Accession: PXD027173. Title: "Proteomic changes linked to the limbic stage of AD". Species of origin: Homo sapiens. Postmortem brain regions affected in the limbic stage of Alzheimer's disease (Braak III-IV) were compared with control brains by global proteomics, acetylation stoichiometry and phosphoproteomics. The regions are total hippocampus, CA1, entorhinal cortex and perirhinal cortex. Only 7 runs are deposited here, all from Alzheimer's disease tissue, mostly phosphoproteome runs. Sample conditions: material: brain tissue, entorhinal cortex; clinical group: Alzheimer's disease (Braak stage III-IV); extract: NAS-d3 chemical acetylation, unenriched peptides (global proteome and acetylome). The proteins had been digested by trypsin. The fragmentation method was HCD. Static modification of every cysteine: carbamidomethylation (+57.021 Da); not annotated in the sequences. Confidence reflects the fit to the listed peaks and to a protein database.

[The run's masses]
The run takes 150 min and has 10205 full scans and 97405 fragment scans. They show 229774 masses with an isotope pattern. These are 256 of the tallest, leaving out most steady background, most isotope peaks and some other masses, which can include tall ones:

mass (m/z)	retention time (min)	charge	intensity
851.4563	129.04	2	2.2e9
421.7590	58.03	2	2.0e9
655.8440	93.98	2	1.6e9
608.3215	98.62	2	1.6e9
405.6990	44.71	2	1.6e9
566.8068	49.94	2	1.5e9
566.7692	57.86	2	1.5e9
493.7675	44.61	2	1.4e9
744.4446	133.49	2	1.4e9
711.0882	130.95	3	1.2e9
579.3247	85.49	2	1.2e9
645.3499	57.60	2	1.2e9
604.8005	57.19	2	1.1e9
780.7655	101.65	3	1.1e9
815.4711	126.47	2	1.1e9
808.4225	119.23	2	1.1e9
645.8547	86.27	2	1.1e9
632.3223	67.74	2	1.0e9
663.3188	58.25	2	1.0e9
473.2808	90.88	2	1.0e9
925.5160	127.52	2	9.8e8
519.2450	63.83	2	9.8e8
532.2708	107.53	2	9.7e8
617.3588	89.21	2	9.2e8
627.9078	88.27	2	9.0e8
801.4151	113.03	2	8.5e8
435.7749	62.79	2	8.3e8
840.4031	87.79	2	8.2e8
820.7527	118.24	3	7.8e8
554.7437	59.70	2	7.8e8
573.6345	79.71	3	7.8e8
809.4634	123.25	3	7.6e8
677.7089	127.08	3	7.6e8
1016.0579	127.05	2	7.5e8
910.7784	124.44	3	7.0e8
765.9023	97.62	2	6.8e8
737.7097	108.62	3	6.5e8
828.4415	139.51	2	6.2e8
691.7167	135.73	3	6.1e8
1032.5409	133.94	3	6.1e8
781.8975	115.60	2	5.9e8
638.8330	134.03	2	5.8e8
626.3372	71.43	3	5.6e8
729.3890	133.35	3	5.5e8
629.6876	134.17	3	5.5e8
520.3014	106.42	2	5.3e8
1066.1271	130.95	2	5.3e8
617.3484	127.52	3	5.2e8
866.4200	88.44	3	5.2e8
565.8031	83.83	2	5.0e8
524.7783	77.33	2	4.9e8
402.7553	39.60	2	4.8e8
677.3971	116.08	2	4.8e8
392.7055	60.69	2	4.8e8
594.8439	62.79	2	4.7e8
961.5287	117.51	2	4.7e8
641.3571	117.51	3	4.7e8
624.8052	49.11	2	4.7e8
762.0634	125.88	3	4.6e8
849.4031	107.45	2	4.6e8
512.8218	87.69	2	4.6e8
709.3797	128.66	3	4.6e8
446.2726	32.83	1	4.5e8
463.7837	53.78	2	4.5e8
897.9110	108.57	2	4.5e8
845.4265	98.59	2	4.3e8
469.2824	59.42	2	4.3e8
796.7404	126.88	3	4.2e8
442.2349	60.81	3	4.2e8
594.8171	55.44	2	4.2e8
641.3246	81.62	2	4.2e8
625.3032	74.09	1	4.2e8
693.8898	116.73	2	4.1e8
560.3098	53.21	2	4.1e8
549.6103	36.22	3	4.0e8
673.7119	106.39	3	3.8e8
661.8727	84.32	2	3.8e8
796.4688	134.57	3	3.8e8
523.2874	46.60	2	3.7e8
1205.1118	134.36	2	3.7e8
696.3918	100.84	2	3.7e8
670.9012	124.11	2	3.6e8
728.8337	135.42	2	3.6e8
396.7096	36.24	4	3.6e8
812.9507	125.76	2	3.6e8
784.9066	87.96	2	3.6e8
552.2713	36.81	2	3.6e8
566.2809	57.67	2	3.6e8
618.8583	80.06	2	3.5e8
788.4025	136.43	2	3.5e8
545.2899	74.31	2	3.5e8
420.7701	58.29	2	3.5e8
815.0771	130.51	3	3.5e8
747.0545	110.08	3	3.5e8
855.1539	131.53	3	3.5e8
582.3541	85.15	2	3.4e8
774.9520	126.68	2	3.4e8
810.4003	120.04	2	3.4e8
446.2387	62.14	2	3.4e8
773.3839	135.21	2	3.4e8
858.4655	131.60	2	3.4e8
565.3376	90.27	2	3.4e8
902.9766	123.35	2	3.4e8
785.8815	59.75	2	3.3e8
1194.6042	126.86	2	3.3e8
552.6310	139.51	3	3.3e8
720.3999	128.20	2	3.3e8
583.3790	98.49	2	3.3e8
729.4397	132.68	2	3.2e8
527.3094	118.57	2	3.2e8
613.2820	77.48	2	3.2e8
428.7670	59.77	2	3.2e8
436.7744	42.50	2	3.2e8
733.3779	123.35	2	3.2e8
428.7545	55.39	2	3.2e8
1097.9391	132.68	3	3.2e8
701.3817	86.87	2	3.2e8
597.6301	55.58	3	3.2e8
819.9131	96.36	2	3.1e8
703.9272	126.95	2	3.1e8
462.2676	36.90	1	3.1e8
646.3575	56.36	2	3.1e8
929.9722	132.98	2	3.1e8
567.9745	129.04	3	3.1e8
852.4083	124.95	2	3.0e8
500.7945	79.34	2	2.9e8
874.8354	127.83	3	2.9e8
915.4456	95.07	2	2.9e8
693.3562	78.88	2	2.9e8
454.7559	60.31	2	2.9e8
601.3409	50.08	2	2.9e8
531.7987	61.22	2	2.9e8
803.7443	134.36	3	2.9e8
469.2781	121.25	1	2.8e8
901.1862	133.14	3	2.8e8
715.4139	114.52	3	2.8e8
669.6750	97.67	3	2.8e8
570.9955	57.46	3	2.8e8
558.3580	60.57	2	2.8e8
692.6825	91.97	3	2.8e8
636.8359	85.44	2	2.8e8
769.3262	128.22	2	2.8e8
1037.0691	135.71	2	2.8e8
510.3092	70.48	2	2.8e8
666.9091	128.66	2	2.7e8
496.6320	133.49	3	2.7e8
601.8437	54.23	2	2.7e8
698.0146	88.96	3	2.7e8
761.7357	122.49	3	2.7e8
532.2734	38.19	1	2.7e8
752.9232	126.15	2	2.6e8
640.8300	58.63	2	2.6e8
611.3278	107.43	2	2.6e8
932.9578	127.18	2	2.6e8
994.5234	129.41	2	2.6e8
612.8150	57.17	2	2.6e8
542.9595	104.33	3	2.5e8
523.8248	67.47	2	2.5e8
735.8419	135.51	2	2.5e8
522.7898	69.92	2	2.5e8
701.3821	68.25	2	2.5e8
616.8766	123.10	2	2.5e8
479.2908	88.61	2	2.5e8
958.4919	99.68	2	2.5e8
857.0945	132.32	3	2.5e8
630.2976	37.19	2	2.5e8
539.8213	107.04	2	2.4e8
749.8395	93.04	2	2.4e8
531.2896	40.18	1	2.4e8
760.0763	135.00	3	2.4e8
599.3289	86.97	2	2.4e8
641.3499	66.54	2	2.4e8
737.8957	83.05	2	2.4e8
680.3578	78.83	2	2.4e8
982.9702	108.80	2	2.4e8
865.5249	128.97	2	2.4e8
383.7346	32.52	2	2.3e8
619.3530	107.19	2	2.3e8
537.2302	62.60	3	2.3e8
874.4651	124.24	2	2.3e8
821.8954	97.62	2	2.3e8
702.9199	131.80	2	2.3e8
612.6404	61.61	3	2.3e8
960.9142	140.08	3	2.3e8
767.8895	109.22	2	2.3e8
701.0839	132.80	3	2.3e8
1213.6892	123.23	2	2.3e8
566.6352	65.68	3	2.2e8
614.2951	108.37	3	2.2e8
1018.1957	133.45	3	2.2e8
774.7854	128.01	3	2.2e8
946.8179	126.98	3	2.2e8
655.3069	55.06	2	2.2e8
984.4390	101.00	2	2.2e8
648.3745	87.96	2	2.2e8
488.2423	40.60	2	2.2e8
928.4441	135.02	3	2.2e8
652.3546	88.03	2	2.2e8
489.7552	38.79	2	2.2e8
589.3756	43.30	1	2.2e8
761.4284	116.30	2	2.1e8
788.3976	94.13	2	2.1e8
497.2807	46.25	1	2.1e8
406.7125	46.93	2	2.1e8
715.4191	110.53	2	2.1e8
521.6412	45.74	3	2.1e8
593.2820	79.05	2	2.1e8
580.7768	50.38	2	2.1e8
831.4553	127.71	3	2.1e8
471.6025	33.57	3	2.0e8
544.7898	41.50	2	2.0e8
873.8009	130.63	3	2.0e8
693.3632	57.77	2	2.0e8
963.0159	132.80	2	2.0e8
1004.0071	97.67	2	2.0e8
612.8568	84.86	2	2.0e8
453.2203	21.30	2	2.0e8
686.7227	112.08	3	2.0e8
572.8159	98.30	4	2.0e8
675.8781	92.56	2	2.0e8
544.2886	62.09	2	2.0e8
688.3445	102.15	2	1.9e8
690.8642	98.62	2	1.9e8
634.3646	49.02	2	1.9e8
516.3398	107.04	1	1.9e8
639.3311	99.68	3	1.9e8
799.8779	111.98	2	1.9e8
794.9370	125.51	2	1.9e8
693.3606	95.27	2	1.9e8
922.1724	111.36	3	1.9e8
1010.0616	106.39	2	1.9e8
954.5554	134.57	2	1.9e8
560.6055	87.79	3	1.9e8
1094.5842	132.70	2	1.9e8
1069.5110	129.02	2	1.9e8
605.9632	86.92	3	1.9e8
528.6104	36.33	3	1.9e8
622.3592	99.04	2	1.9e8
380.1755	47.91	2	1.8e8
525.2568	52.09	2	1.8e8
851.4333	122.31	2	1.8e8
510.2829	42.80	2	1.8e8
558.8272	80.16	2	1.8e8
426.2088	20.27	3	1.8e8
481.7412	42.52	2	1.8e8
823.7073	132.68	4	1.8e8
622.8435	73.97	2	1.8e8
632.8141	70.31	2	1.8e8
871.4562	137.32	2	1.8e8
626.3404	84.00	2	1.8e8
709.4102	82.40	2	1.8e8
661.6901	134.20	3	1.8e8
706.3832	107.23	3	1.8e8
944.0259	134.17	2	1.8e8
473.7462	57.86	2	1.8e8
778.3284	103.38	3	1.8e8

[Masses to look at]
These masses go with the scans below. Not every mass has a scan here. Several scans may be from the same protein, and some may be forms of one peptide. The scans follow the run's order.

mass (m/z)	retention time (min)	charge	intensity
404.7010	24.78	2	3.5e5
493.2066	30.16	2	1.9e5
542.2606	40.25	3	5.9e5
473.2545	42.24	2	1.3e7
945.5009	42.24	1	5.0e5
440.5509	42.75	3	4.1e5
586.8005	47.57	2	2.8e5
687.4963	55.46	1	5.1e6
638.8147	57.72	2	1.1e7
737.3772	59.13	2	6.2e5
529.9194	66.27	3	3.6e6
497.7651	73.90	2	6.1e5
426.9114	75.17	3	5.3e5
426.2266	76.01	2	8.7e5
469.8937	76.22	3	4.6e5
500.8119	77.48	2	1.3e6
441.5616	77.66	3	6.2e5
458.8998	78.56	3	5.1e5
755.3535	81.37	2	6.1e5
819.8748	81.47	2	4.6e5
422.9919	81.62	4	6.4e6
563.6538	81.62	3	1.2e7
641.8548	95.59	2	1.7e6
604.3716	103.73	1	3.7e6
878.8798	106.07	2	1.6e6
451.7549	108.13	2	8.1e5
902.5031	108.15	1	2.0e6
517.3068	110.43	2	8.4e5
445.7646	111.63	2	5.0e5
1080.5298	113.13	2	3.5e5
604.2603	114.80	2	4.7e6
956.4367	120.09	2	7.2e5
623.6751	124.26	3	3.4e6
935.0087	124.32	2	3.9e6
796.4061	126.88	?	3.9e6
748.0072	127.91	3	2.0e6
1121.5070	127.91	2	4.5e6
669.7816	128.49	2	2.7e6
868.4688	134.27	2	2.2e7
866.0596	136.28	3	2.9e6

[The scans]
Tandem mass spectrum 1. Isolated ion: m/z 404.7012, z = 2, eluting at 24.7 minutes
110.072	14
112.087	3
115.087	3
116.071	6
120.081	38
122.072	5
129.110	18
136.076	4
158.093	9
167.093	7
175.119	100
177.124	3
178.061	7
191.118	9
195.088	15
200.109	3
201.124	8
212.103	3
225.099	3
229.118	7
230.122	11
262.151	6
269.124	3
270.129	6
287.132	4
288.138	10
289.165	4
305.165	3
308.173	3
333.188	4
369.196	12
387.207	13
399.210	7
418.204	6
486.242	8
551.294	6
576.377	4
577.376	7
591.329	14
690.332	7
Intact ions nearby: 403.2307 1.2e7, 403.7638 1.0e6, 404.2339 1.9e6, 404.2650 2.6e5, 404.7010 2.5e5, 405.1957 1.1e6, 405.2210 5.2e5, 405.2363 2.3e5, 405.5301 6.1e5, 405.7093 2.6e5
Best candidate: QEFAASR
Conf.: uncertain, 55%
Close rivals: none found
Peak identities: {"imm(R-17)": 112.087, "imm(F)": 120.081, "y1-17": 158.093, "y1": 175.119, "y2": 262.151, "y3": 333.188, "y5": 551.294}

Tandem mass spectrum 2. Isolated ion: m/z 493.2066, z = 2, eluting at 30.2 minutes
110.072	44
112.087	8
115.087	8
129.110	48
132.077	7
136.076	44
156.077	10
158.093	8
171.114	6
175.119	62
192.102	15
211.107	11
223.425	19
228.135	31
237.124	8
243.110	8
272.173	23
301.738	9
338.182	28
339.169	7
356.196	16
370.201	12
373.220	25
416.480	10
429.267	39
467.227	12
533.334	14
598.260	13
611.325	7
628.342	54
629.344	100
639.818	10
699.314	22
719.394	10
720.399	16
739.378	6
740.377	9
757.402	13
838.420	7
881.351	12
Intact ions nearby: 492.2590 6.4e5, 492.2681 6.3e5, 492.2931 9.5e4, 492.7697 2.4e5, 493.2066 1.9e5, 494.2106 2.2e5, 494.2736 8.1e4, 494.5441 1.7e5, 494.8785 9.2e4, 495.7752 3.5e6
Best candidate: NGDTMEYR
Conf.: probable, 90%
Close rivals: none found
Peak identities: {"imm(R-17)": 112.087, "imm(Y)": 136.076, "y1-17": 158.093, "y1": 175.119, "y2": 338.182, "y3": 467.227, "y4": 598.260, "y5": 699.314}

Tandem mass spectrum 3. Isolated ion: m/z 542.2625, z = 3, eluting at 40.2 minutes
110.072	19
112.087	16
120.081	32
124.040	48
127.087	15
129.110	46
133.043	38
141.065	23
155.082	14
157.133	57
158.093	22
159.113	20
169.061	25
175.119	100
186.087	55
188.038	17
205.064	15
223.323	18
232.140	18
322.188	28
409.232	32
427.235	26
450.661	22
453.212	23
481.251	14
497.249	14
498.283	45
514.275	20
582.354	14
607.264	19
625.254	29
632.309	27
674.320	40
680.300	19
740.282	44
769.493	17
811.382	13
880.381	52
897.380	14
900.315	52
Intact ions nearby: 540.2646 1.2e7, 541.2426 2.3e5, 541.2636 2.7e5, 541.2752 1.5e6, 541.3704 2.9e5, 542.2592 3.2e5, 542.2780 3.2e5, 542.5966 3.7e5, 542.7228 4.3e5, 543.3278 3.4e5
Best candidate: GQLLSEEGHGAGQEGR
Conf.: probable, 90%
Close rivals: none found
Peak identities: {"imm(H)": 110.072, "imm(R-17)": 112.087, "a2": 158.093, "b2-17": 169.061, "y1": 175.119, "b2": 186.087, "y2": 232.140, "y12^2+": 607.264, "y7": 674.320, "y8": 811.382}

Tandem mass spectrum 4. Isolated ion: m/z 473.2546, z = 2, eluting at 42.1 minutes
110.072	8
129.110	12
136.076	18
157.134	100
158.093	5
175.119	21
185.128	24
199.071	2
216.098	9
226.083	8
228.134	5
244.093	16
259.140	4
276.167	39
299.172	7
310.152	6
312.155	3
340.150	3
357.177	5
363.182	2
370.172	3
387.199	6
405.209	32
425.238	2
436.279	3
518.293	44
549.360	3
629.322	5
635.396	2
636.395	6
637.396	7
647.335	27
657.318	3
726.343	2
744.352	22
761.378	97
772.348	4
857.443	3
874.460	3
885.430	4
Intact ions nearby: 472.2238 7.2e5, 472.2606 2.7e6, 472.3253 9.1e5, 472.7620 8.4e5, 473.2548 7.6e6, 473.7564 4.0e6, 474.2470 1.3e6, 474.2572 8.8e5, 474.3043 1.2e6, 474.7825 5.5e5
Best candidate: ALNEIETR
Conf.: secure, 99%
Close rivals: none found
Peak identities: {"a2": 157.134, "y1-17": 158.093, "y1": 175.119, "b2": 185.128, "NE-28 internal": 216.098, "NE-18 internal": 226.083, "LN internal": 228.134, "NE internal": 244.093, "y2-17": 259.140, "y2": 276.167, "b3": 299.172, "LNE internal": 357.177, "y3-18": 387.199, "y3": 405.209, "y4": 518.293, "y5-18": 629.322, "y5": 647.335, "y6-17": 744.352, "y6": 761.378, "y7-17": 857.443, "y7": 874.460}

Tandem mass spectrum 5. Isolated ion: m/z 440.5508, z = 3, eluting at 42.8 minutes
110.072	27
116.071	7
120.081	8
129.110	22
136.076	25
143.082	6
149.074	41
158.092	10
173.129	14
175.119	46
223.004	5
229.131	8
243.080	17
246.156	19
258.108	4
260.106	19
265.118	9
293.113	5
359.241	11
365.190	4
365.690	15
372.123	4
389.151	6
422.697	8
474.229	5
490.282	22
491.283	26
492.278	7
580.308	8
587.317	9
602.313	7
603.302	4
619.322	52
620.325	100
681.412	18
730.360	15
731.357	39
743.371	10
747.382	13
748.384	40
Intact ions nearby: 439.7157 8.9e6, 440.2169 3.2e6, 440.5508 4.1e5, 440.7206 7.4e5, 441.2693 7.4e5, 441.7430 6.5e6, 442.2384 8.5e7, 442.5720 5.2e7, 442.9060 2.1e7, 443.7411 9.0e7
Best candidate: STERPDTNLMR
Conf.: uncertain, 60%
Close rivals: none found
Peak identities: {"y1-17": 158.092, "y1": 175.119, "b4": 474.229, "y6-18": 731.357}
Apparently also in the isolation window: MQEMIAR (2+), giving y2 246.156, b2 260.106, y3 359.241, b3 389.151, y4 490.282, y5 619.322, y6 747.382

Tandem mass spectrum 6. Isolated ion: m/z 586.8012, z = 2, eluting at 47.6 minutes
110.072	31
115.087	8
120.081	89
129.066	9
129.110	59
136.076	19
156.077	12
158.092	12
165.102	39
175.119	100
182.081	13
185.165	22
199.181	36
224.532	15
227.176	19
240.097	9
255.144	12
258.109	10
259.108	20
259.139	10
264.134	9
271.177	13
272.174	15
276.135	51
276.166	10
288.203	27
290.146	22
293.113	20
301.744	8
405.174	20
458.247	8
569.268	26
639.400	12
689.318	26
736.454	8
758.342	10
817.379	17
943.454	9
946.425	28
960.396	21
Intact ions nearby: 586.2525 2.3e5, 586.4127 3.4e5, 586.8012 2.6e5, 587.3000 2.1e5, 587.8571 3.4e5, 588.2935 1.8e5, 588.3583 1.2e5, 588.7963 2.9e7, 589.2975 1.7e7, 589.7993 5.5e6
Best candidate: LLEQGQVDDR
Conf.: probable, 90%
Close rivals: none found
Peak identities: {"y1-17": 158.092, "y1": 175.119, "a2": 199.181, "b2": 227.176, "y2": 290.146, "y3": 405.174, "y6": 689.318, "y7": 817.379, "y8": 946.425}

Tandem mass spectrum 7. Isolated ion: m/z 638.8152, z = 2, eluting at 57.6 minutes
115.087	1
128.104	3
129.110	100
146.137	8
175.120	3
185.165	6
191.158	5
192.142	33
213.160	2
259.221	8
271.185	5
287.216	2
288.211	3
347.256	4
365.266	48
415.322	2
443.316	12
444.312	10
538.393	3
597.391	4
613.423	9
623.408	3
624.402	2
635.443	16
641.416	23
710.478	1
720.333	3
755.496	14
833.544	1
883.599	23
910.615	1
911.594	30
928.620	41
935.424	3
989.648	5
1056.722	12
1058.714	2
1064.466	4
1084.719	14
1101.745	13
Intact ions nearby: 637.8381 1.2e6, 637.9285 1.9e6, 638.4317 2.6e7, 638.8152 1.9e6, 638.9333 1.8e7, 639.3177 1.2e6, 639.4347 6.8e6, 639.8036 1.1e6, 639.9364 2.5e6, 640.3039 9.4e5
Best candidate: LVESQGEMIDR
Conf.: uncertain, 55%
Close rivals: none found
Peak identities: {"y1": 175.120, "a2": 185.165, "b2": 213.160, "y6": 720.333, "y8": 935.424, "y9": 1064.466}

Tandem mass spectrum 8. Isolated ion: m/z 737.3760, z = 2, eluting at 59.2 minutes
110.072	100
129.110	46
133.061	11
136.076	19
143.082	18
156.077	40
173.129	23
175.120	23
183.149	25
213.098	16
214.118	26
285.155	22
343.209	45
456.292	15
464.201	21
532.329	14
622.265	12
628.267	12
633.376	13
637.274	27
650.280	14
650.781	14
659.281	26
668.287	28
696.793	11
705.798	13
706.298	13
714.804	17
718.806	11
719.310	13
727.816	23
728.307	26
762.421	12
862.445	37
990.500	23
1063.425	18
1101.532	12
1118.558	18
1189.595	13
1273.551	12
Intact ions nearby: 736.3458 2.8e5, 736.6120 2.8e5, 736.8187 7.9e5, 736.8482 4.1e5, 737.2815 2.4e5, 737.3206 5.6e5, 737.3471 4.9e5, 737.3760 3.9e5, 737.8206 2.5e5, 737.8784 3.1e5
Best candidate: AAAAAQQGGYEIPAR
Conf.: secure, 99%
Close rivals: none found
Peak identities: {"imm(Y)": 136.076, "b2": 143.082, "y1": 175.120, "b3": 214.118, "b4": 285.155, "y3": 343.209, "y4": 456.292, "y8": 862.445, "y9": 990.500, "y10-17": 1101.532, "y10": 1118.558, "y11": 1189.595}

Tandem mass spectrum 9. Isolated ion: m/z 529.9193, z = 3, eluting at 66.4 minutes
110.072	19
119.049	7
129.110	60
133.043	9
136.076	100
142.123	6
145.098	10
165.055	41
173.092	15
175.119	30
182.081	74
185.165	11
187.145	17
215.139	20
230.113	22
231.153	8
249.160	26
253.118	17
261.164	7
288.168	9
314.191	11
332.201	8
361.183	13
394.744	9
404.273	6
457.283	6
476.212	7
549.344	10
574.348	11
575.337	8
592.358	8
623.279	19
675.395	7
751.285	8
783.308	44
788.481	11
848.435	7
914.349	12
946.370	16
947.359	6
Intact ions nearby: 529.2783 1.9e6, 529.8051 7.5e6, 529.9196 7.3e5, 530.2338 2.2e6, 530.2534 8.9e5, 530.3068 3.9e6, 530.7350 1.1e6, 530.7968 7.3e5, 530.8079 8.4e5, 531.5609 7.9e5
Best candidate: PGGIIHVYGDDSSDR
Conf.: uncertain, 60%
Close rivals: none found
Peak identities: {"imm(H)": 110.072, "imm(Y)": 136.076, "y1": 175.119, "b6^2+": 288.168, "b6": 575.337, "y11-18^2+": 623.279, "y7": 751.285, "y8": 914.349}

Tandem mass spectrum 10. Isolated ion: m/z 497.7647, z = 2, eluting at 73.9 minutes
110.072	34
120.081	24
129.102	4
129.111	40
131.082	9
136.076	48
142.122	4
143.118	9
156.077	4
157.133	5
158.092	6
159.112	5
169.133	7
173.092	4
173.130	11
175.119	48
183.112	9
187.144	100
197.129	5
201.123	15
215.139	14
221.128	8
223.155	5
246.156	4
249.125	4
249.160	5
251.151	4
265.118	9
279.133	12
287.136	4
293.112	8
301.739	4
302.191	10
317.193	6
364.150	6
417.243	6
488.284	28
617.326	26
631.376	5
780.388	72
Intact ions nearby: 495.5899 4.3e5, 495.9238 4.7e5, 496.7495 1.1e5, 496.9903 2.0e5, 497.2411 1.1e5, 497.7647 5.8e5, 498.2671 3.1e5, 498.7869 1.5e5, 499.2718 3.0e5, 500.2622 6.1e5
Best candidate: TLYEALER
Conf.: secure, 99%
Close rivals: none found
Peak identities: {"imm(Y)": 136.076, "y1-17": 158.092, "y1": 175.119, "a2": 187.144, "b2-18": 197.129, "b2": 215.139, "YE-28 internal": 265.118, "y2-17": 287.136, "YE internal": 293.112, "YEA internal": 364.150, "y3": 417.243, "y4": 488.284, "y5": 617.326, "y6": 780.388}

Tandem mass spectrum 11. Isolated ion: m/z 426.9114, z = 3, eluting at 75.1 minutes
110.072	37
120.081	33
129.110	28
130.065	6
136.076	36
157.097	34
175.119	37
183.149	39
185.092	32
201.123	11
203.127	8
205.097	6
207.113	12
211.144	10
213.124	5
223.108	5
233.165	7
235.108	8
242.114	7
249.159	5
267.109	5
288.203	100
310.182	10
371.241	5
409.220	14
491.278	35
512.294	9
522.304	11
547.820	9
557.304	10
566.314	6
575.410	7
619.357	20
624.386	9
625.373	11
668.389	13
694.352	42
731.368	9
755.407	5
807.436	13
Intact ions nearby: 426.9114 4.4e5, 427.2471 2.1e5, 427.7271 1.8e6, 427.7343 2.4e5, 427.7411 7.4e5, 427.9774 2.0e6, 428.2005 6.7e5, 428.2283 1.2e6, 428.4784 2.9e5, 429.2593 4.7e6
Best candidate: SPLPIDRPDLR
Conf.: favoured, 70%
Close rivals: none found
Peak identities: {"a2": 157.097, "y1": 175.119, "b2": 185.092, "y2": 288.203, "y8^2+": 491.278, "y9^2+": 547.820, "PIDRPD internal": 694.352}

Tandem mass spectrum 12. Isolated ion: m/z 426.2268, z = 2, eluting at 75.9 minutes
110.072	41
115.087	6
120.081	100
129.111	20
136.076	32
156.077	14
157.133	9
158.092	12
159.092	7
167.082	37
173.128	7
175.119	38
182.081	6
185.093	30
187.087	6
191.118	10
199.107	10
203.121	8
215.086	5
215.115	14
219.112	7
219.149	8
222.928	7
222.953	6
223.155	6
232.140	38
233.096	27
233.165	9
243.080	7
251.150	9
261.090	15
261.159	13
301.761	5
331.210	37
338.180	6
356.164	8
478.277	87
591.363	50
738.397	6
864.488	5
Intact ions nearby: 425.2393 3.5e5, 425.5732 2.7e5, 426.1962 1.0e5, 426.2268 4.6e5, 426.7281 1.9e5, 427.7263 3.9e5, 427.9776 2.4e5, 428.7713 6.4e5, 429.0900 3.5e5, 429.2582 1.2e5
Best candidate: EMIFVGR
Conf.: secure, 99%
Close rivals: none found
Peak identities: {"imm(F)": 120.081, "y1-17": 158.092, "y1": 175.119, "y2-17": 215.115, "y2": 232.140, "a2": 233.096, "IF-28 internal": 233.165, "b2-18": 243.080, "b2": 261.090, "IF internal": 261.159, "y3": 331.210, "b3-18": 356.164, "y4": 478.277, "y5": 591.363}

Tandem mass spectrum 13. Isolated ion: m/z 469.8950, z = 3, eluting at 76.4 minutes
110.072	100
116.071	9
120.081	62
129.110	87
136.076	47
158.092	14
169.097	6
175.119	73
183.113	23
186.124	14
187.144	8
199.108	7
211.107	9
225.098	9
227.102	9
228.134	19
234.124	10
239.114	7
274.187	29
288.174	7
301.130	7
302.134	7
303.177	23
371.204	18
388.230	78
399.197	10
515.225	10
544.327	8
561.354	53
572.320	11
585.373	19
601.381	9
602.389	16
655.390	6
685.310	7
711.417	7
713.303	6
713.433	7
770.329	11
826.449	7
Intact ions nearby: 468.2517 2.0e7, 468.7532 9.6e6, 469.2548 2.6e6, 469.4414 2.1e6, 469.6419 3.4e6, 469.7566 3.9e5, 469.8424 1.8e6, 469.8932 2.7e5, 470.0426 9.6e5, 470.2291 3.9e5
Best candidate: HTEFFSQLDQR
Conf.: probable, 90%
Close rivals: none found
Peak identities: {"imm(H)": 110.072, "imm(F)": 120.081, "y1-17": 158.092, "y1": 175.119, "b2": 239.114, "y2": 303.177, "b4": 515.225}

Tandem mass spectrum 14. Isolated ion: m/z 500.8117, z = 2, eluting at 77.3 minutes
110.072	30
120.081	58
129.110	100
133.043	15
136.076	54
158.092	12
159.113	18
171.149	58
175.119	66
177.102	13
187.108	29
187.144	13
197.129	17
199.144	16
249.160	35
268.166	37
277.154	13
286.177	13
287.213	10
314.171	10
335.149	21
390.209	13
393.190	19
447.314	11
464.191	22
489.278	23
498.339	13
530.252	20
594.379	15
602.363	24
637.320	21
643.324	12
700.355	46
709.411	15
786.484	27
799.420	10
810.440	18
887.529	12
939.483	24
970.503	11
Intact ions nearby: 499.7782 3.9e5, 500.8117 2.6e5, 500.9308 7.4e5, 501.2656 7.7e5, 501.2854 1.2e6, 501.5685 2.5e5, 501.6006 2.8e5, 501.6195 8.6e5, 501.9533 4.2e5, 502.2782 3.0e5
Best candidate: ITALLVAGSR
Conf.: secure, 99%
Close rivals: none found
Peak identities: {"y1-17": 158.092, "y1": 175.119, "a2": 187.144, "b2-18": 197.129, "b3-18": 268.166, "b3": 286.177, "y4": 390.209, "y5": 489.278, "y6": 602.363, "y8": 786.484, "y9": 887.529}

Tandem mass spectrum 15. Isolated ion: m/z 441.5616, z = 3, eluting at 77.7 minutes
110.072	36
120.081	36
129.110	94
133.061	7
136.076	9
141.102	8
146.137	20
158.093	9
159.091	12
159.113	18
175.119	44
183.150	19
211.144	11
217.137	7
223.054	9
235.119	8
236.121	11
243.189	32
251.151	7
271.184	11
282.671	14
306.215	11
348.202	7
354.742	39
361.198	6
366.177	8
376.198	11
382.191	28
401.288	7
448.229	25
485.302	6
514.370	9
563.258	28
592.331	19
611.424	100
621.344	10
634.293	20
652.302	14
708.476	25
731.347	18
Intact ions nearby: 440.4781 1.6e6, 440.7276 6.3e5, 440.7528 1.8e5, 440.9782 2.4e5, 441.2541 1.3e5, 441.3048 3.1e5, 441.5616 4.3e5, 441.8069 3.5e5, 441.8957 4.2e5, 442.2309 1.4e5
Best candidate: MIHPIPADSWR
Conf.: secure, 99%
Close rivals: none found
Peak identities: {"imm(H)": 110.072, "y1-17": 158.093, "imm(W)": 159.091, "y1": 175.119, "a2": 217.137, "IHP internal": 348.202, "y2": 361.198, "y6^2+": 366.177, "b3": 382.191, "y3": 448.229, "y4": 563.258, "b5": 592.331, "y5": 634.293, "y6": 731.347}

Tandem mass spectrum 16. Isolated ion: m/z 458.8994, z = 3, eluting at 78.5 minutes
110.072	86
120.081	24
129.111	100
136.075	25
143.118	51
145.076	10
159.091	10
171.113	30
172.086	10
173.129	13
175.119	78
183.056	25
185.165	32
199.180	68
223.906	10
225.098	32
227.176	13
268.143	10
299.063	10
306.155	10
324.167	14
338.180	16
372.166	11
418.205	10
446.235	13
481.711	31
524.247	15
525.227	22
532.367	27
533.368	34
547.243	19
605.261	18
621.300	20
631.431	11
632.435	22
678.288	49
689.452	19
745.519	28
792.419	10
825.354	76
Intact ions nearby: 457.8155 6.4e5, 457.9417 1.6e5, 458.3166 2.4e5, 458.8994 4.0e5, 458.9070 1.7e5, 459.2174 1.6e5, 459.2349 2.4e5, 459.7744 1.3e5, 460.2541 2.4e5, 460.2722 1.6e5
Best candidate: LLVSHFMENER
Conf.: secure, 99%
Close rivals: none found
Peak identities: {"imm(H)": 110.072, "imm(F)": 120.081, "y1": 175.119, "a2": 199.180, "SH internal": 225.098, "b2": 227.176, "VSH-18 internal": 306.155, "VSH internal": 324.167, "SHF internal": 372.166, "y3": 418.205, "y7^2+": 481.711, "y8^2+": 525.227, "y4": 547.243, "y5": 678.288, "y6": 825.354}

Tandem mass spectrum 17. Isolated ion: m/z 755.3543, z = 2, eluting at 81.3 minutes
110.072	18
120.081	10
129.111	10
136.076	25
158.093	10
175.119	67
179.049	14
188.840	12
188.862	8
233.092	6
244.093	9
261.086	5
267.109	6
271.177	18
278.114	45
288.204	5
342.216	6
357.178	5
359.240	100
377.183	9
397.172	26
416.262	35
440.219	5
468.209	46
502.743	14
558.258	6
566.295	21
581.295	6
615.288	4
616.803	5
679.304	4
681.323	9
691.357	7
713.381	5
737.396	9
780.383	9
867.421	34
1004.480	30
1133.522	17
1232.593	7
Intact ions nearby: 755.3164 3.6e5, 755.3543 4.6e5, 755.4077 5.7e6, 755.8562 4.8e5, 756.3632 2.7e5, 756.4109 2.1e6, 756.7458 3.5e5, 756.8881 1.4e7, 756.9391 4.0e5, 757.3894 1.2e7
Best candidate: YNVEHSVDYVER
Conf.: secure, 99%
Close rivals: none found
Peak identities: {"imm(H)": 110.072, "imm(Y)": 136.076, "y1-17": 158.093, "y1": 175.119, "b2-17": 261.086, "EH internal": 267.109, "b2": 278.114, "b3": 377.183, "y8^2+": 502.743, "y9-18^2+": 558.258, "y4": 566.295, "y10^2+": 616.803, "y5": 681.323, "y6": 780.383, "y7": 867.421, "y8": 1004.480, "y9": 1133.522, "y10": 1232.593}

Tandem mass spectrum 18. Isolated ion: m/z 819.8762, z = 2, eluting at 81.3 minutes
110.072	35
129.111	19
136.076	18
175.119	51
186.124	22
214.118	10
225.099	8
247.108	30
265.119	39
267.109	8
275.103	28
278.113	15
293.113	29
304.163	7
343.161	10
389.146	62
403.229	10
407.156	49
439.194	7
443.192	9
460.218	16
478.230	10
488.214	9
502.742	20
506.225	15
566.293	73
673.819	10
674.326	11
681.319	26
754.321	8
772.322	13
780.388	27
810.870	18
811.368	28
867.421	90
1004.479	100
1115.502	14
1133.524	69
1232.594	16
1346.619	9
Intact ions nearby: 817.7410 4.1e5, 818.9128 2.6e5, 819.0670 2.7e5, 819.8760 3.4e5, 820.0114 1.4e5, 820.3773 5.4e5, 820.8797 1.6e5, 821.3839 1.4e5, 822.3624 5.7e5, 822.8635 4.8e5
Compared with scan 17, this peptide measures about 129.04 Da heavier. Recurring here: that scan's y4, y5, y6, y7, y8, y8^2+, y9 and y10. Moved by the same mass: that scan's b2 to 407.156 (b3 here), b3 to 506.225 (b4 here).
Best candidate: EYNVEHSVDYVER
Conf.: secure, 99%
Close rivals: none found
Peak identities: {"imm(H)": 110.072, "imm(Y)": 136.076, "y1": 175.119, "NV-28 internal": 186.124, "NV internal": 214.118, "HS internal": 225.099, "a2": 265.119, "EH internal": 267.109, "b2-18": 275.103, "YN internal": 278.113, "b2": 293.113, "y2": 304.163, "NVE internal": 343.161, "b3-18": 389.146, "y3": 403.229, "b3": 407.156, "HSVD internal": 439.194, "a4": 478.230, "b4-18": 488.214, "y8^2+": 502.742, "b4": 506.225, "y4": 566.293, "y11^2+": 673.819, "y11^2+ 13C": 674.326, "y5": 681.319, "b6-18": 754.321, "b6": 772.322, "y6": 780.388, "p-18^2+": 810.870, "p-18^2+ 13C": 811.368, "y7": 867.421, "y8": 1004.479, "y9-18": 1115.502, "y9": 1133.524, "y10": 1232.594}

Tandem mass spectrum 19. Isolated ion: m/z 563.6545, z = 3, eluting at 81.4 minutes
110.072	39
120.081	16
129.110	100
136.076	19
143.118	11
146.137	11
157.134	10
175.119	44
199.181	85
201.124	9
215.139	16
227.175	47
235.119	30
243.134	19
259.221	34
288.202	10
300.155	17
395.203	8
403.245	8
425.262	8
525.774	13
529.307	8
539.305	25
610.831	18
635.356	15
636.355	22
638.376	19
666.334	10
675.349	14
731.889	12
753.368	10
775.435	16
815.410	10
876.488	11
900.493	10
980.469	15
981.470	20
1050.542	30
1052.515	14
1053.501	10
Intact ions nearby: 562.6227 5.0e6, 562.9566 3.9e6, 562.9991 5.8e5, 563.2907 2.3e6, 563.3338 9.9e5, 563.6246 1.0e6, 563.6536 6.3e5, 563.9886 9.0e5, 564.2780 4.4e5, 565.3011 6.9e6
Best candidate: LLLEGISSTHVNHLR
Conf.: secure, 99%
Close rivals: none found
Peak identities: {"imm(H)": 110.072, "y1": 175.119, "a2": 199.181, "IS internal": 201.124, "LE-28 internal": 215.139, "b2": 227.175, "LE internal": 243.134, "y2": 288.202, "LEG internal": 300.155, "y3": 425.262, "y9^2+": 525.774, "y4": 539.305, "y11^2+": 610.831, "y5": 638.376, "y12-18^2+": 666.334, "y12^2+": 675.349, "y13^2+": 731.889, "y6": 775.435, "y7": 876.488, "y9": 1050.542}

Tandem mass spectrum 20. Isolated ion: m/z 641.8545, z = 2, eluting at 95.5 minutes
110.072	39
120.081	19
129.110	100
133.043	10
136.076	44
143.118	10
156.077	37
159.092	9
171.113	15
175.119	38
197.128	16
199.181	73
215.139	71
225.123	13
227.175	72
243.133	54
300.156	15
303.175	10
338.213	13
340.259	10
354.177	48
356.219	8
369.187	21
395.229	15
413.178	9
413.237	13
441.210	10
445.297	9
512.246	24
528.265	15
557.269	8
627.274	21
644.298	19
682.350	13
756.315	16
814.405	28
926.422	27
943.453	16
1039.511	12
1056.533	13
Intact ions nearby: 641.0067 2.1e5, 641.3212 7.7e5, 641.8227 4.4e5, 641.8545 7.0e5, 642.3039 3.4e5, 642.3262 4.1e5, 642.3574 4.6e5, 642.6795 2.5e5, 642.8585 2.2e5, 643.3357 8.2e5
Relative to scan 19, this peptide measures about 406.25 Da lighter. The peaks in common include that scan's b2. Shifted by that mass: that scan's y6 to 369.187 (y3 here), y9 to 644.298 (y6 here).
Best candidate: LLLEGISSTHVN
Conf.: secure, 99%
Close rivals: none found
Peak identities: {"imm(H)": 110.072, "a2": 199.181, "b2": 227.175, "LEG internal": 300.156, "b3": 340.259, "LLE internal": 356.219, "y3": 369.187, "SSTH internal": 413.178, "LLEG internal": 413.237, "y5": 557.269, "y6-17": 627.274, "y6": 644.298, "y8": 814.405, "y9-17": 926.422, "y9": 943.453, "y10-17": 1039.511, "y10": 1056.533}

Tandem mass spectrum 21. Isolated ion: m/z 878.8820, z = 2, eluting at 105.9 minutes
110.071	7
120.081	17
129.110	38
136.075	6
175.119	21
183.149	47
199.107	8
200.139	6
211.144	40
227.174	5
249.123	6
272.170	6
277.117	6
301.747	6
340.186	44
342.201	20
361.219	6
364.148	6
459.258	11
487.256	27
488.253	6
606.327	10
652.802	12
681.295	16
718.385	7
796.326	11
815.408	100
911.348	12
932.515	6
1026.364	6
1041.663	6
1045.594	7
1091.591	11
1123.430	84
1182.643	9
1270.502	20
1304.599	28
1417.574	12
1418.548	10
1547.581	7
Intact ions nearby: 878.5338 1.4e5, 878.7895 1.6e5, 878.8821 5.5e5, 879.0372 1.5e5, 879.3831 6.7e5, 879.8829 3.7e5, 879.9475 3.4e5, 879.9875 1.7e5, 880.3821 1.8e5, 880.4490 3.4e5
Best candidate: PLEFFPDDDCTSSAR
Conf.: secure, 99%
Close rivals: none found
Peak identities: {"imm(F)": 120.081, "y1": 175.119, "a2": 183.149, "b2": 211.144, "EF-28 internal": 249.123, "EF internal": 277.117, "b3": 340.186, "a4": 459.258, "b4": 487.256, "y6": 681.295, "y7": 796.326, "y8": 911.348, "y10": 1123.430, "y11": 1270.502, "y12": 1417.574}

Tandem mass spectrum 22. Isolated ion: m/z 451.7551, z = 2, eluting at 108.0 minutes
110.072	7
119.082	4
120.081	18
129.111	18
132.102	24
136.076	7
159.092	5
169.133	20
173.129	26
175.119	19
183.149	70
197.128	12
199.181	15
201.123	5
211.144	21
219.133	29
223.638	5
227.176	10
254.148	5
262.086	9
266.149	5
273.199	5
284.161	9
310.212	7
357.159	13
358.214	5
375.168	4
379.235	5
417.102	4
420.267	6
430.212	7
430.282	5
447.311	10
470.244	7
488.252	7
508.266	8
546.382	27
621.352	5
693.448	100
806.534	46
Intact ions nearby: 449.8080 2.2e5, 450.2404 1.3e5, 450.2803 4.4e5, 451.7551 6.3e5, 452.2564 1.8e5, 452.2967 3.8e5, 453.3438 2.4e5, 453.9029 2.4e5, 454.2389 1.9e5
Best candidate: ILTCPVSI
Conf.: secure, 99%
Close rivals: none found
Peak identities: {"y1": 132.102, "a2": 199.181, "y2-18": 201.123, "y2": 219.133, "b2": 227.176, "b3-18": 310.212, "b4-18": 470.244, "b4": 488.252}

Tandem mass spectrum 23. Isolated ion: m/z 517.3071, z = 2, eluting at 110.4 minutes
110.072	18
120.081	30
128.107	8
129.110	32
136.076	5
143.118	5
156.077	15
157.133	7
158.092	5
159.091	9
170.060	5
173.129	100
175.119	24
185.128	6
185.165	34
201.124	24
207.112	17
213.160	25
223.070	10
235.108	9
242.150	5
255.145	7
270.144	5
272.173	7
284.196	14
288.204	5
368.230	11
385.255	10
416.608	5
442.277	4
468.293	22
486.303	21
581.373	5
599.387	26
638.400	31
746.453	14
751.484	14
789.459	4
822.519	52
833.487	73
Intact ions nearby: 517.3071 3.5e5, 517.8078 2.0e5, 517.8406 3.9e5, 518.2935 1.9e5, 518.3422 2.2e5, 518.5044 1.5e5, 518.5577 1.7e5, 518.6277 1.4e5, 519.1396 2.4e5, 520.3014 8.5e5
Best candidate: SISFLTPLR
Conf.: secure, 99%
Close rivals: none found
Peak identities: {"imm(F)": 120.081, "y1-17": 158.092, "a2": 173.129, "y1": 175.119, "b2": 201.124, "SF-28 internal": 207.112, "SF internal": 235.108, "b3-18": 270.144, "y2": 288.204, "y3-17": 368.230, "y3": 385.255, "y4-18": 468.293, "y4": 486.303, "y5-18": 581.373, "y5": 599.387, "y6": 746.453, "y7": 833.487}

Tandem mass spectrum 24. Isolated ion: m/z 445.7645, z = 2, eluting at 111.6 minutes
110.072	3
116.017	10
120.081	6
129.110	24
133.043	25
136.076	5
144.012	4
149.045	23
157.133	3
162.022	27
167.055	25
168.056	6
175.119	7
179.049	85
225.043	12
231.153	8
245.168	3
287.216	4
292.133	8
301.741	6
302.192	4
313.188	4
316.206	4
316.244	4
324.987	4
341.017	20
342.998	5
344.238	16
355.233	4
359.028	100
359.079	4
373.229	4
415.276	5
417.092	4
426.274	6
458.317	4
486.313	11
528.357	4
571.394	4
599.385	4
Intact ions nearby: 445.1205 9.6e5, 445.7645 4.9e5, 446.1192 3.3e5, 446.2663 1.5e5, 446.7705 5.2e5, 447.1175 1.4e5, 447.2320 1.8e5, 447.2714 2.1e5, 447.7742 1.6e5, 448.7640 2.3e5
Best candidate: KIMIIIC
Conf.: probable, 95%
Close rivals: none found
Peak identities: {"imm(C(cam))": 133.043, "y1": 179.049, "y2": 292.133, "b3": 373.229, "a4": 458.317, "b4": 486.313}

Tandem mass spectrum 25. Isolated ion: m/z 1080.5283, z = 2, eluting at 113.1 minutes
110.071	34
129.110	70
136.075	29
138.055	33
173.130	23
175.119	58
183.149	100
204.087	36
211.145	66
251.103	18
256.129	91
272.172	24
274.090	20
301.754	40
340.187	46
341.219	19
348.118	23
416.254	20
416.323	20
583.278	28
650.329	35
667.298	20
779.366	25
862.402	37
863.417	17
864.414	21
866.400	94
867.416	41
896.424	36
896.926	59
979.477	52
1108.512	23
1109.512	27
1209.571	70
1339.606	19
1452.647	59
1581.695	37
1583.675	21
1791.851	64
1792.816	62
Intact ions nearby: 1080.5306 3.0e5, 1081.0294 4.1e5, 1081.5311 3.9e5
Best candidate: SAPLPLENETEISESGMTVR
Conf.: secure, 99%
Close rivals: none found
Peak identities: {"y1": 175.119, "b3": 256.129, "PLE internal": 340.187, "y6": 650.329, "y7": 779.366, "y8": 866.400, "y16^2+": 896.424, "y16^2+ 13C": 896.926, "y9": 979.477, "y10": 1108.512, "y10 13C": 1109.512, "y11": 1209.571, "y13": 1452.647, "y14": 1581.695, "y16": 1791.851}

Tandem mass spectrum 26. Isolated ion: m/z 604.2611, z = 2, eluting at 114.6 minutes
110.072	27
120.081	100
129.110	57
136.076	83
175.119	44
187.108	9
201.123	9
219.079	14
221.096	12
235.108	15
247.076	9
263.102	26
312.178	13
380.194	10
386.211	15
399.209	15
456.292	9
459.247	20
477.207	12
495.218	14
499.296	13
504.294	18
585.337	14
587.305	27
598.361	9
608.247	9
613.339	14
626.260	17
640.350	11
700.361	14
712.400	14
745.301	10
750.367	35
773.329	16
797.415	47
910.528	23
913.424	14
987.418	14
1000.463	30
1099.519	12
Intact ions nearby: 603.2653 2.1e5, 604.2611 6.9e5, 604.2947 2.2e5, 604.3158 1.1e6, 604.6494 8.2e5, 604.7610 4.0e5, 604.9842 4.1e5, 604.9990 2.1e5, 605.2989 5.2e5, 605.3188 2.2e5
Best candidate: ELHDMFVDMA
Conf.: probable, 85%
Close rivals: none found
Peak identities: {"imm(H)": 110.072, "imm(F)": 120.081, "y2": 221.096, "b3": 380.194, "b4-18": 477.207, "b4": 495.218, "b5-18": 608.247, "b5": 626.260, "b6": 773.329, "b8": 987.418}

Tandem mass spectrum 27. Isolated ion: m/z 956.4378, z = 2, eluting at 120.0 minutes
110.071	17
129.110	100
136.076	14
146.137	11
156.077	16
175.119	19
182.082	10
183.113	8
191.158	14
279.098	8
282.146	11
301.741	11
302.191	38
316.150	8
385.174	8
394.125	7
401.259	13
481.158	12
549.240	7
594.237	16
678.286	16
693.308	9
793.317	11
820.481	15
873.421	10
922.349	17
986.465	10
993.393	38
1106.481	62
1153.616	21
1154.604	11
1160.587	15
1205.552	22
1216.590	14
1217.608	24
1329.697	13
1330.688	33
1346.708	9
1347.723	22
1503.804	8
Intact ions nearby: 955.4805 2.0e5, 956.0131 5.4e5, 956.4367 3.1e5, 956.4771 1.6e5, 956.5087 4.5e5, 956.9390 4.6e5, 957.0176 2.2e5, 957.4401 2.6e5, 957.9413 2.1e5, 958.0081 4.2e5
Best candidate: LSDYDLVLAEDEEMNR
Conf.: secure, 99%
Close rivals: none found
Peak identities: {"imm(Y)": 136.076, "y1": 175.119, "b2-18": 183.113, "b3": 316.150, "DYD internal": 394.125, "SDYD internal": 481.158, "y4": 549.240, "b5": 594.237, "y5": 678.286, "y6": 793.317, "y7": 922.349, "y8": 993.393, "y9": 1106.481, "y10": 1205.552, "b11-18": 1216.590}

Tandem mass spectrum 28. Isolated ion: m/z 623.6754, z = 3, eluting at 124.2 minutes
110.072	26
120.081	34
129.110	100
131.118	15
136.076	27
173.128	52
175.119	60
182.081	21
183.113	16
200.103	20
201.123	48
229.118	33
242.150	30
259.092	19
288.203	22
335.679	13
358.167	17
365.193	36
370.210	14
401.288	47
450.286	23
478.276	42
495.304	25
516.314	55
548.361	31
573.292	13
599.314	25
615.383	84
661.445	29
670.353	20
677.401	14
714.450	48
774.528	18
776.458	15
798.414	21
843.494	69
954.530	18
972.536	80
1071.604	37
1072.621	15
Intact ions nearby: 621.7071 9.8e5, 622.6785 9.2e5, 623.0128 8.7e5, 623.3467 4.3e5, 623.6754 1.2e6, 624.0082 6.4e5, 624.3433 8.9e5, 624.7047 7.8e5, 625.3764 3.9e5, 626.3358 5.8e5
Best candidate: LQQTQAQVEEVVDIIR
Conf.: secure, 99%
Close rivals: none found
Peak identities: {"y1": 175.119, "QA internal": 200.103, "VE-28 internal": 201.123, "VE internal": 229.118, "b2": 242.150, "EE internal": 259.092, "y2": 288.203, "b3": 370.210, "y3": 401.288, "y4": 516.314, "b5": 599.314, "y5": 615.383, "b6": 670.353, "y6": 714.450, "b7": 798.414, "y7": 843.494, "y8-18": 954.530, "y8": 972.536, "y9": 1071.604}

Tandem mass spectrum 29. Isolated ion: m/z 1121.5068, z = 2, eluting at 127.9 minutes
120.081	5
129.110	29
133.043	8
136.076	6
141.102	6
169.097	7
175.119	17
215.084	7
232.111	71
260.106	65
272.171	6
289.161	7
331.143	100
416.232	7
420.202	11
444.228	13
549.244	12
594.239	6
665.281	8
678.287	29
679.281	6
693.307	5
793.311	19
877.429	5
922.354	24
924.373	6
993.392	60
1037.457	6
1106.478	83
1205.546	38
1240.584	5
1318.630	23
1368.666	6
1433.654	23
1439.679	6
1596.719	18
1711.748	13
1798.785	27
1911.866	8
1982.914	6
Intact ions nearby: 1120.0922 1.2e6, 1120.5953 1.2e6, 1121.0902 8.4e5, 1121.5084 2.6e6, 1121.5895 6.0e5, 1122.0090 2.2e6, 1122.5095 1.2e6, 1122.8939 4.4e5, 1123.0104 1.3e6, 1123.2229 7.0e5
Compared with scan 27, this peptide measures about 330.14 Da heavier. Recurring here: scan 27's y1, y4, y5, y6, y7, y8, y9 and y10. Shifted by that mass: that scan's b5 to 924.373 (b8 here).
Best candidate: CVALSDYDLVLAEDEEMNR
Conf.: secure, 99%
Close rivals: none found
Peak identities: {"a1": 133.043, "imm(Y)": 136.076, "y1": 175.119, "a2": 232.111, "b2": 260.106, "y2": 289.161, "b3": 331.143, "a4": 416.232, "y3": 420.202, "b4": 444.228, "y4": 549.244, "y5": 678.287, "y6": 793.311, "y7": 922.354, "b8": 924.373, "y8": 993.392, "b9": 1037.457, "y9": 1106.478, "y10": 1205.546, "y11": 1318.630, "y12": 1433.654, "y13": 1596.719, "y14": 1711.748, "y15": 1798.785, "y16": 1911.866, "y17": 1982.914}

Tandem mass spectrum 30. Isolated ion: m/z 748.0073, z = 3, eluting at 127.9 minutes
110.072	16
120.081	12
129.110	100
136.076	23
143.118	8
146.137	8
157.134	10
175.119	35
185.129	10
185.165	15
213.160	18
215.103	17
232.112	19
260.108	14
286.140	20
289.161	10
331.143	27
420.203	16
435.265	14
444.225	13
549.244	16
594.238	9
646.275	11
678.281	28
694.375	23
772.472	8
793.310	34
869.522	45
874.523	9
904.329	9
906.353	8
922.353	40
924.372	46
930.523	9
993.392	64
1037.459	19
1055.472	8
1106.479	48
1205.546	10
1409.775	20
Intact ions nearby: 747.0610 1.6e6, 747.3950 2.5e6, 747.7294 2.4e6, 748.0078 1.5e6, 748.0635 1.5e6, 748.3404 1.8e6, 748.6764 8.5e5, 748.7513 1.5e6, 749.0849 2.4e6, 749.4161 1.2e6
Same neutral mass as scan 29, at another charge and at about the same time. Shared peaks include scan 29's y3, y4, y5, y6, y7, y8, y9 and y10.
Best candidate: CVALSDYDLVLAEDEEMNR
Conf.: secure, 99%
Close rivals: none found
Peak identities: {"imm(Y)": 136.076, "AL-28 internal": 157.134, "y1": 175.119, "AL internal": 185.129, "LV-28 internal": 185.165, "LV internal": 213.160, "a2": 232.112, "b2": 260.108, "y2": 289.161, "b3": 331.143, "y3": 420.203, "b4": 444.225, "y4": 549.244, "b6": 646.275, "y5": 678.281, "y6": 793.310, "y7-18": 904.329, "b8-18": 906.353, "y7": 922.353, "b8": 924.372, "y8": 993.392, "b9": 1037.459, "y9": 1106.479, "y10": 1205.546}

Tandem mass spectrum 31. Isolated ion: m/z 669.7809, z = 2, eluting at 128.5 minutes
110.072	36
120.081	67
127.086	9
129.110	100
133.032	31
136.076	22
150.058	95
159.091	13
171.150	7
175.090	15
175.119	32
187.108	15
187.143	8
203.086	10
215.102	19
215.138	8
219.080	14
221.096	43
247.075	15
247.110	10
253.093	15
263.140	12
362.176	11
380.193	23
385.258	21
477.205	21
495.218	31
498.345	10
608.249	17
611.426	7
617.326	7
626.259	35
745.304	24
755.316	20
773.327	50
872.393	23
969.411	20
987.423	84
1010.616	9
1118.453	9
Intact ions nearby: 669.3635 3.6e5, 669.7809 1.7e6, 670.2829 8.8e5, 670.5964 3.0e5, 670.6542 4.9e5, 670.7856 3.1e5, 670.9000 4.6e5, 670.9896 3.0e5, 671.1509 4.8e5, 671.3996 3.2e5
Against scan 26, the neutral mass is about 131.04 Da heavier. Recurring here: that scan's b3, b4, b5, b6 and b8.
Best candidate: ELHDMFVDMAM
Conf.: secure, 99%
Close rivals: none found
Peak identities: {"imm(H)": 110.072, "imm(F)": 120.081, "y1": 150.058, "VD-28 internal": 187.108, "y2-18": 203.086, "VD internal": 215.102, "a2": 215.138, "DM-28 internal": 219.080, "y2": 221.096, "DM internal": 247.075, "HD internal": 253.093, "b3": 380.193, "b4-18": 477.205, "b4": 495.218, "b5-18": 608.249, "b5": 626.259, "b6-18": 755.316, "b6": 773.327, "b7": 872.393, "b8-18": 969.411, "b8": 987.423, "b9": 1118.453}

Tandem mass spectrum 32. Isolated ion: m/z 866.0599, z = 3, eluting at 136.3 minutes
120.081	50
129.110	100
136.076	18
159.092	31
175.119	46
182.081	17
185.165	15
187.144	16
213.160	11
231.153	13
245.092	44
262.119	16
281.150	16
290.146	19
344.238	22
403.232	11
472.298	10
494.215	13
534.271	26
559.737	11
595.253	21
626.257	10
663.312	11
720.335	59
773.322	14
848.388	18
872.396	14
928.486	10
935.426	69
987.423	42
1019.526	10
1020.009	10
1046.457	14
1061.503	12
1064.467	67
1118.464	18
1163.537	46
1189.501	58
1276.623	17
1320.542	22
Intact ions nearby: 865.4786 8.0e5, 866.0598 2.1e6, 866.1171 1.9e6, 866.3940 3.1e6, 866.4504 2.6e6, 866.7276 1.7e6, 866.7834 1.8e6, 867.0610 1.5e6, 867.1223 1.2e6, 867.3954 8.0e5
Against scan 31, this peptide measures about 1257.61 Da heavier. Recurring here: scan 31's b5, b6, b7, b8 and b9.
Best candidate: ELHDMFVDMAMLVESQGEMIDR
Conf.: secure, 98%
Close rivals: none found
Peak identities: {"imm(F)": 120.081, "y1": 175.119, "LV-28 internal": 185.165, "LV internal": 213.160, "y2": 290.146, "y3": 403.232, "b8^2+": 494.215, "y4": 534.271, "b9^2+": 559.737, "b10^2+": 595.253, "b5": 626.257, "y5": 663.312, "y6": 720.335, "b6": 773.322, "y7": 848.388, "b7": 872.396, "y8": 935.426, "b8": 987.423, "y9-18": 1046.457, "y9": 1064.467, "b9": 1118.464, "y10": 1163.537, "b10": 1189.501, "y11": 1276.623, "b11": 1320.542}

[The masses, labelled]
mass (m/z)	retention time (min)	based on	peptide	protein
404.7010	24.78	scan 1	QEFAASR (uncertain)	CORO7 (or a close relative), if the peptide is right
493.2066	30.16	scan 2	NGDTMEYR	TLN1
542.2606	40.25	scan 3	GQLLSEEGHGAGQEGR	SYNE1
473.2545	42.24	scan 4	ALNEIETR	STX1B
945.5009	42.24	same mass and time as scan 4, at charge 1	ALNEIETR	STX1B
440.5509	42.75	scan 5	STERPDTNLMR (uncertain)	RIMS2, if the peptide is right
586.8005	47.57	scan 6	LLEQGQVDDR	SYNE1
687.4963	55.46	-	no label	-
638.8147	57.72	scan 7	LVESQGEMIDR (uncertain)	STX1B (or a close relative), if the peptide is right
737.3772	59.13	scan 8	AAAAAQQGGYEIPAR	KLC1
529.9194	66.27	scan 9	PGGIIHVYGDDSSDR (uncertain)	MAPK8IP3, if the peptide is right
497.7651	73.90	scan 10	TLYEALER	SYNE1
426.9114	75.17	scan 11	SPLPIDRPDLR (uncertain)	RIMS2, if the peptide is right
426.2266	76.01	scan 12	EMIFVGR	CEP170
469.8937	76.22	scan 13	HTEFFSQLDQR	SYNE1
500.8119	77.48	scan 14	ITALLVAGSR	MAPK8IP3
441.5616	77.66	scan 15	MIHPIPADSWR	NGEF
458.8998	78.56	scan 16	LLVSHFMENER	NGEF
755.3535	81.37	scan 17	YNVEHSVDYVER	STX1B
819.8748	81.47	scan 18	EYNVEHSVDYVER	STX1B
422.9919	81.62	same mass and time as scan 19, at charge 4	LLLEGISSTHVNHLR	SH3GLB2
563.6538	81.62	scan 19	LLLEGISSTHVNHLR	SH3GLB2
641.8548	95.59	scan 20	LLLEGISSTHVN	SH3GLB2
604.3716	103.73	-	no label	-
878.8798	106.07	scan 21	PLEFFPDDDCTSSAR	MAPK8IP3
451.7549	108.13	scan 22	ILTCPVSI	SLC24A2
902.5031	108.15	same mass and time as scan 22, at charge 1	ILTCPVSI	SLC24A2
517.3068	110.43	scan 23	SISFLTPLR	SH3GLB2
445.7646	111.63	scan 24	KIMIIIC	STX1B (or a close relative)
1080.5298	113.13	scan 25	SAPLPLENETEISESGMTVR	CEP170
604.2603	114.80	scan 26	ELHDMFVDMA	STX1B
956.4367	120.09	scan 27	LSDYDLVLAEDEEMNR	GNAI3 (or a close relative)
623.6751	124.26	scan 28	LQQTQAQVEEVVDIIR	VAMP1
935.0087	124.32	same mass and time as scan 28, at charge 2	LQQTQAQVEEVVDIIR	VAMP1
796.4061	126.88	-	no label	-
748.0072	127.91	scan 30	CVALSDYDLVLAEDEEMNR	GNAI3 (or a close relative)
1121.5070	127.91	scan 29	CVALSDYDLVLAEDEEMNR	GNAI3 (or a close relative)
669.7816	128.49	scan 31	ELHDMFVDMAM	STX1B
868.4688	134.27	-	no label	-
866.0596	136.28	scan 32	ELHDMFVDMAMLVESQGEMIDR	STX1B

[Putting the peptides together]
- Scans 3, 6, 10 and 13: 4 peptides of Nesprin-1 (SYNE1, Q8NF91). These scans cover residues 963-973, 2581-2596, 5957-5964 and 7521-7530 of its 8797 residues.
- Scans 4, 17, 18, 24, 26, 31 and 32: 7 peptides of Syntaxin-1B (STX1B, P61266). These scans cover residues 190-197, 210-231, 233-245 and 264-270 of its 288 residues. 1 of the peptides could also come from a close relative. Scan 7 may belong here too.
- Scans 12 and 25: 2 peptides of Centrosomal protein of 170 kDa (CEP170, Q5SW79). These scans cover residues 21-27 and 607-626 of its 1584 residues.
- Scans 14 and 21: 2 peptides of C-Jun-amino-terminal kinase-interacting protein 3 (MAPK8IP3, Q9UPT6). These scans cover residues 625-639 and 1147-1156 of its 1336 residues. Scan 9 may belong here too.
- Scans 15 and 16: 2 peptides of Ephexin-1 (NGEF, Q8N5V2). These scans cover residues 159-169 and 294-304 of its 710 residues.
- Scans 19, 20 and 23: 3 peptides of Endophilin-B2 (SH3GLB2, Q9NR46). These scans cover residues 137-145 and 237-251 of its 395 residues.
- Scans 27, 29 and 30: 2 peptides of Guanine nucleotide-binding protein G(i) subunit alpha-3 (GNAI3, P08754). These scans cover residues 224-242 of its 354 residues. Each could also come from a close relative.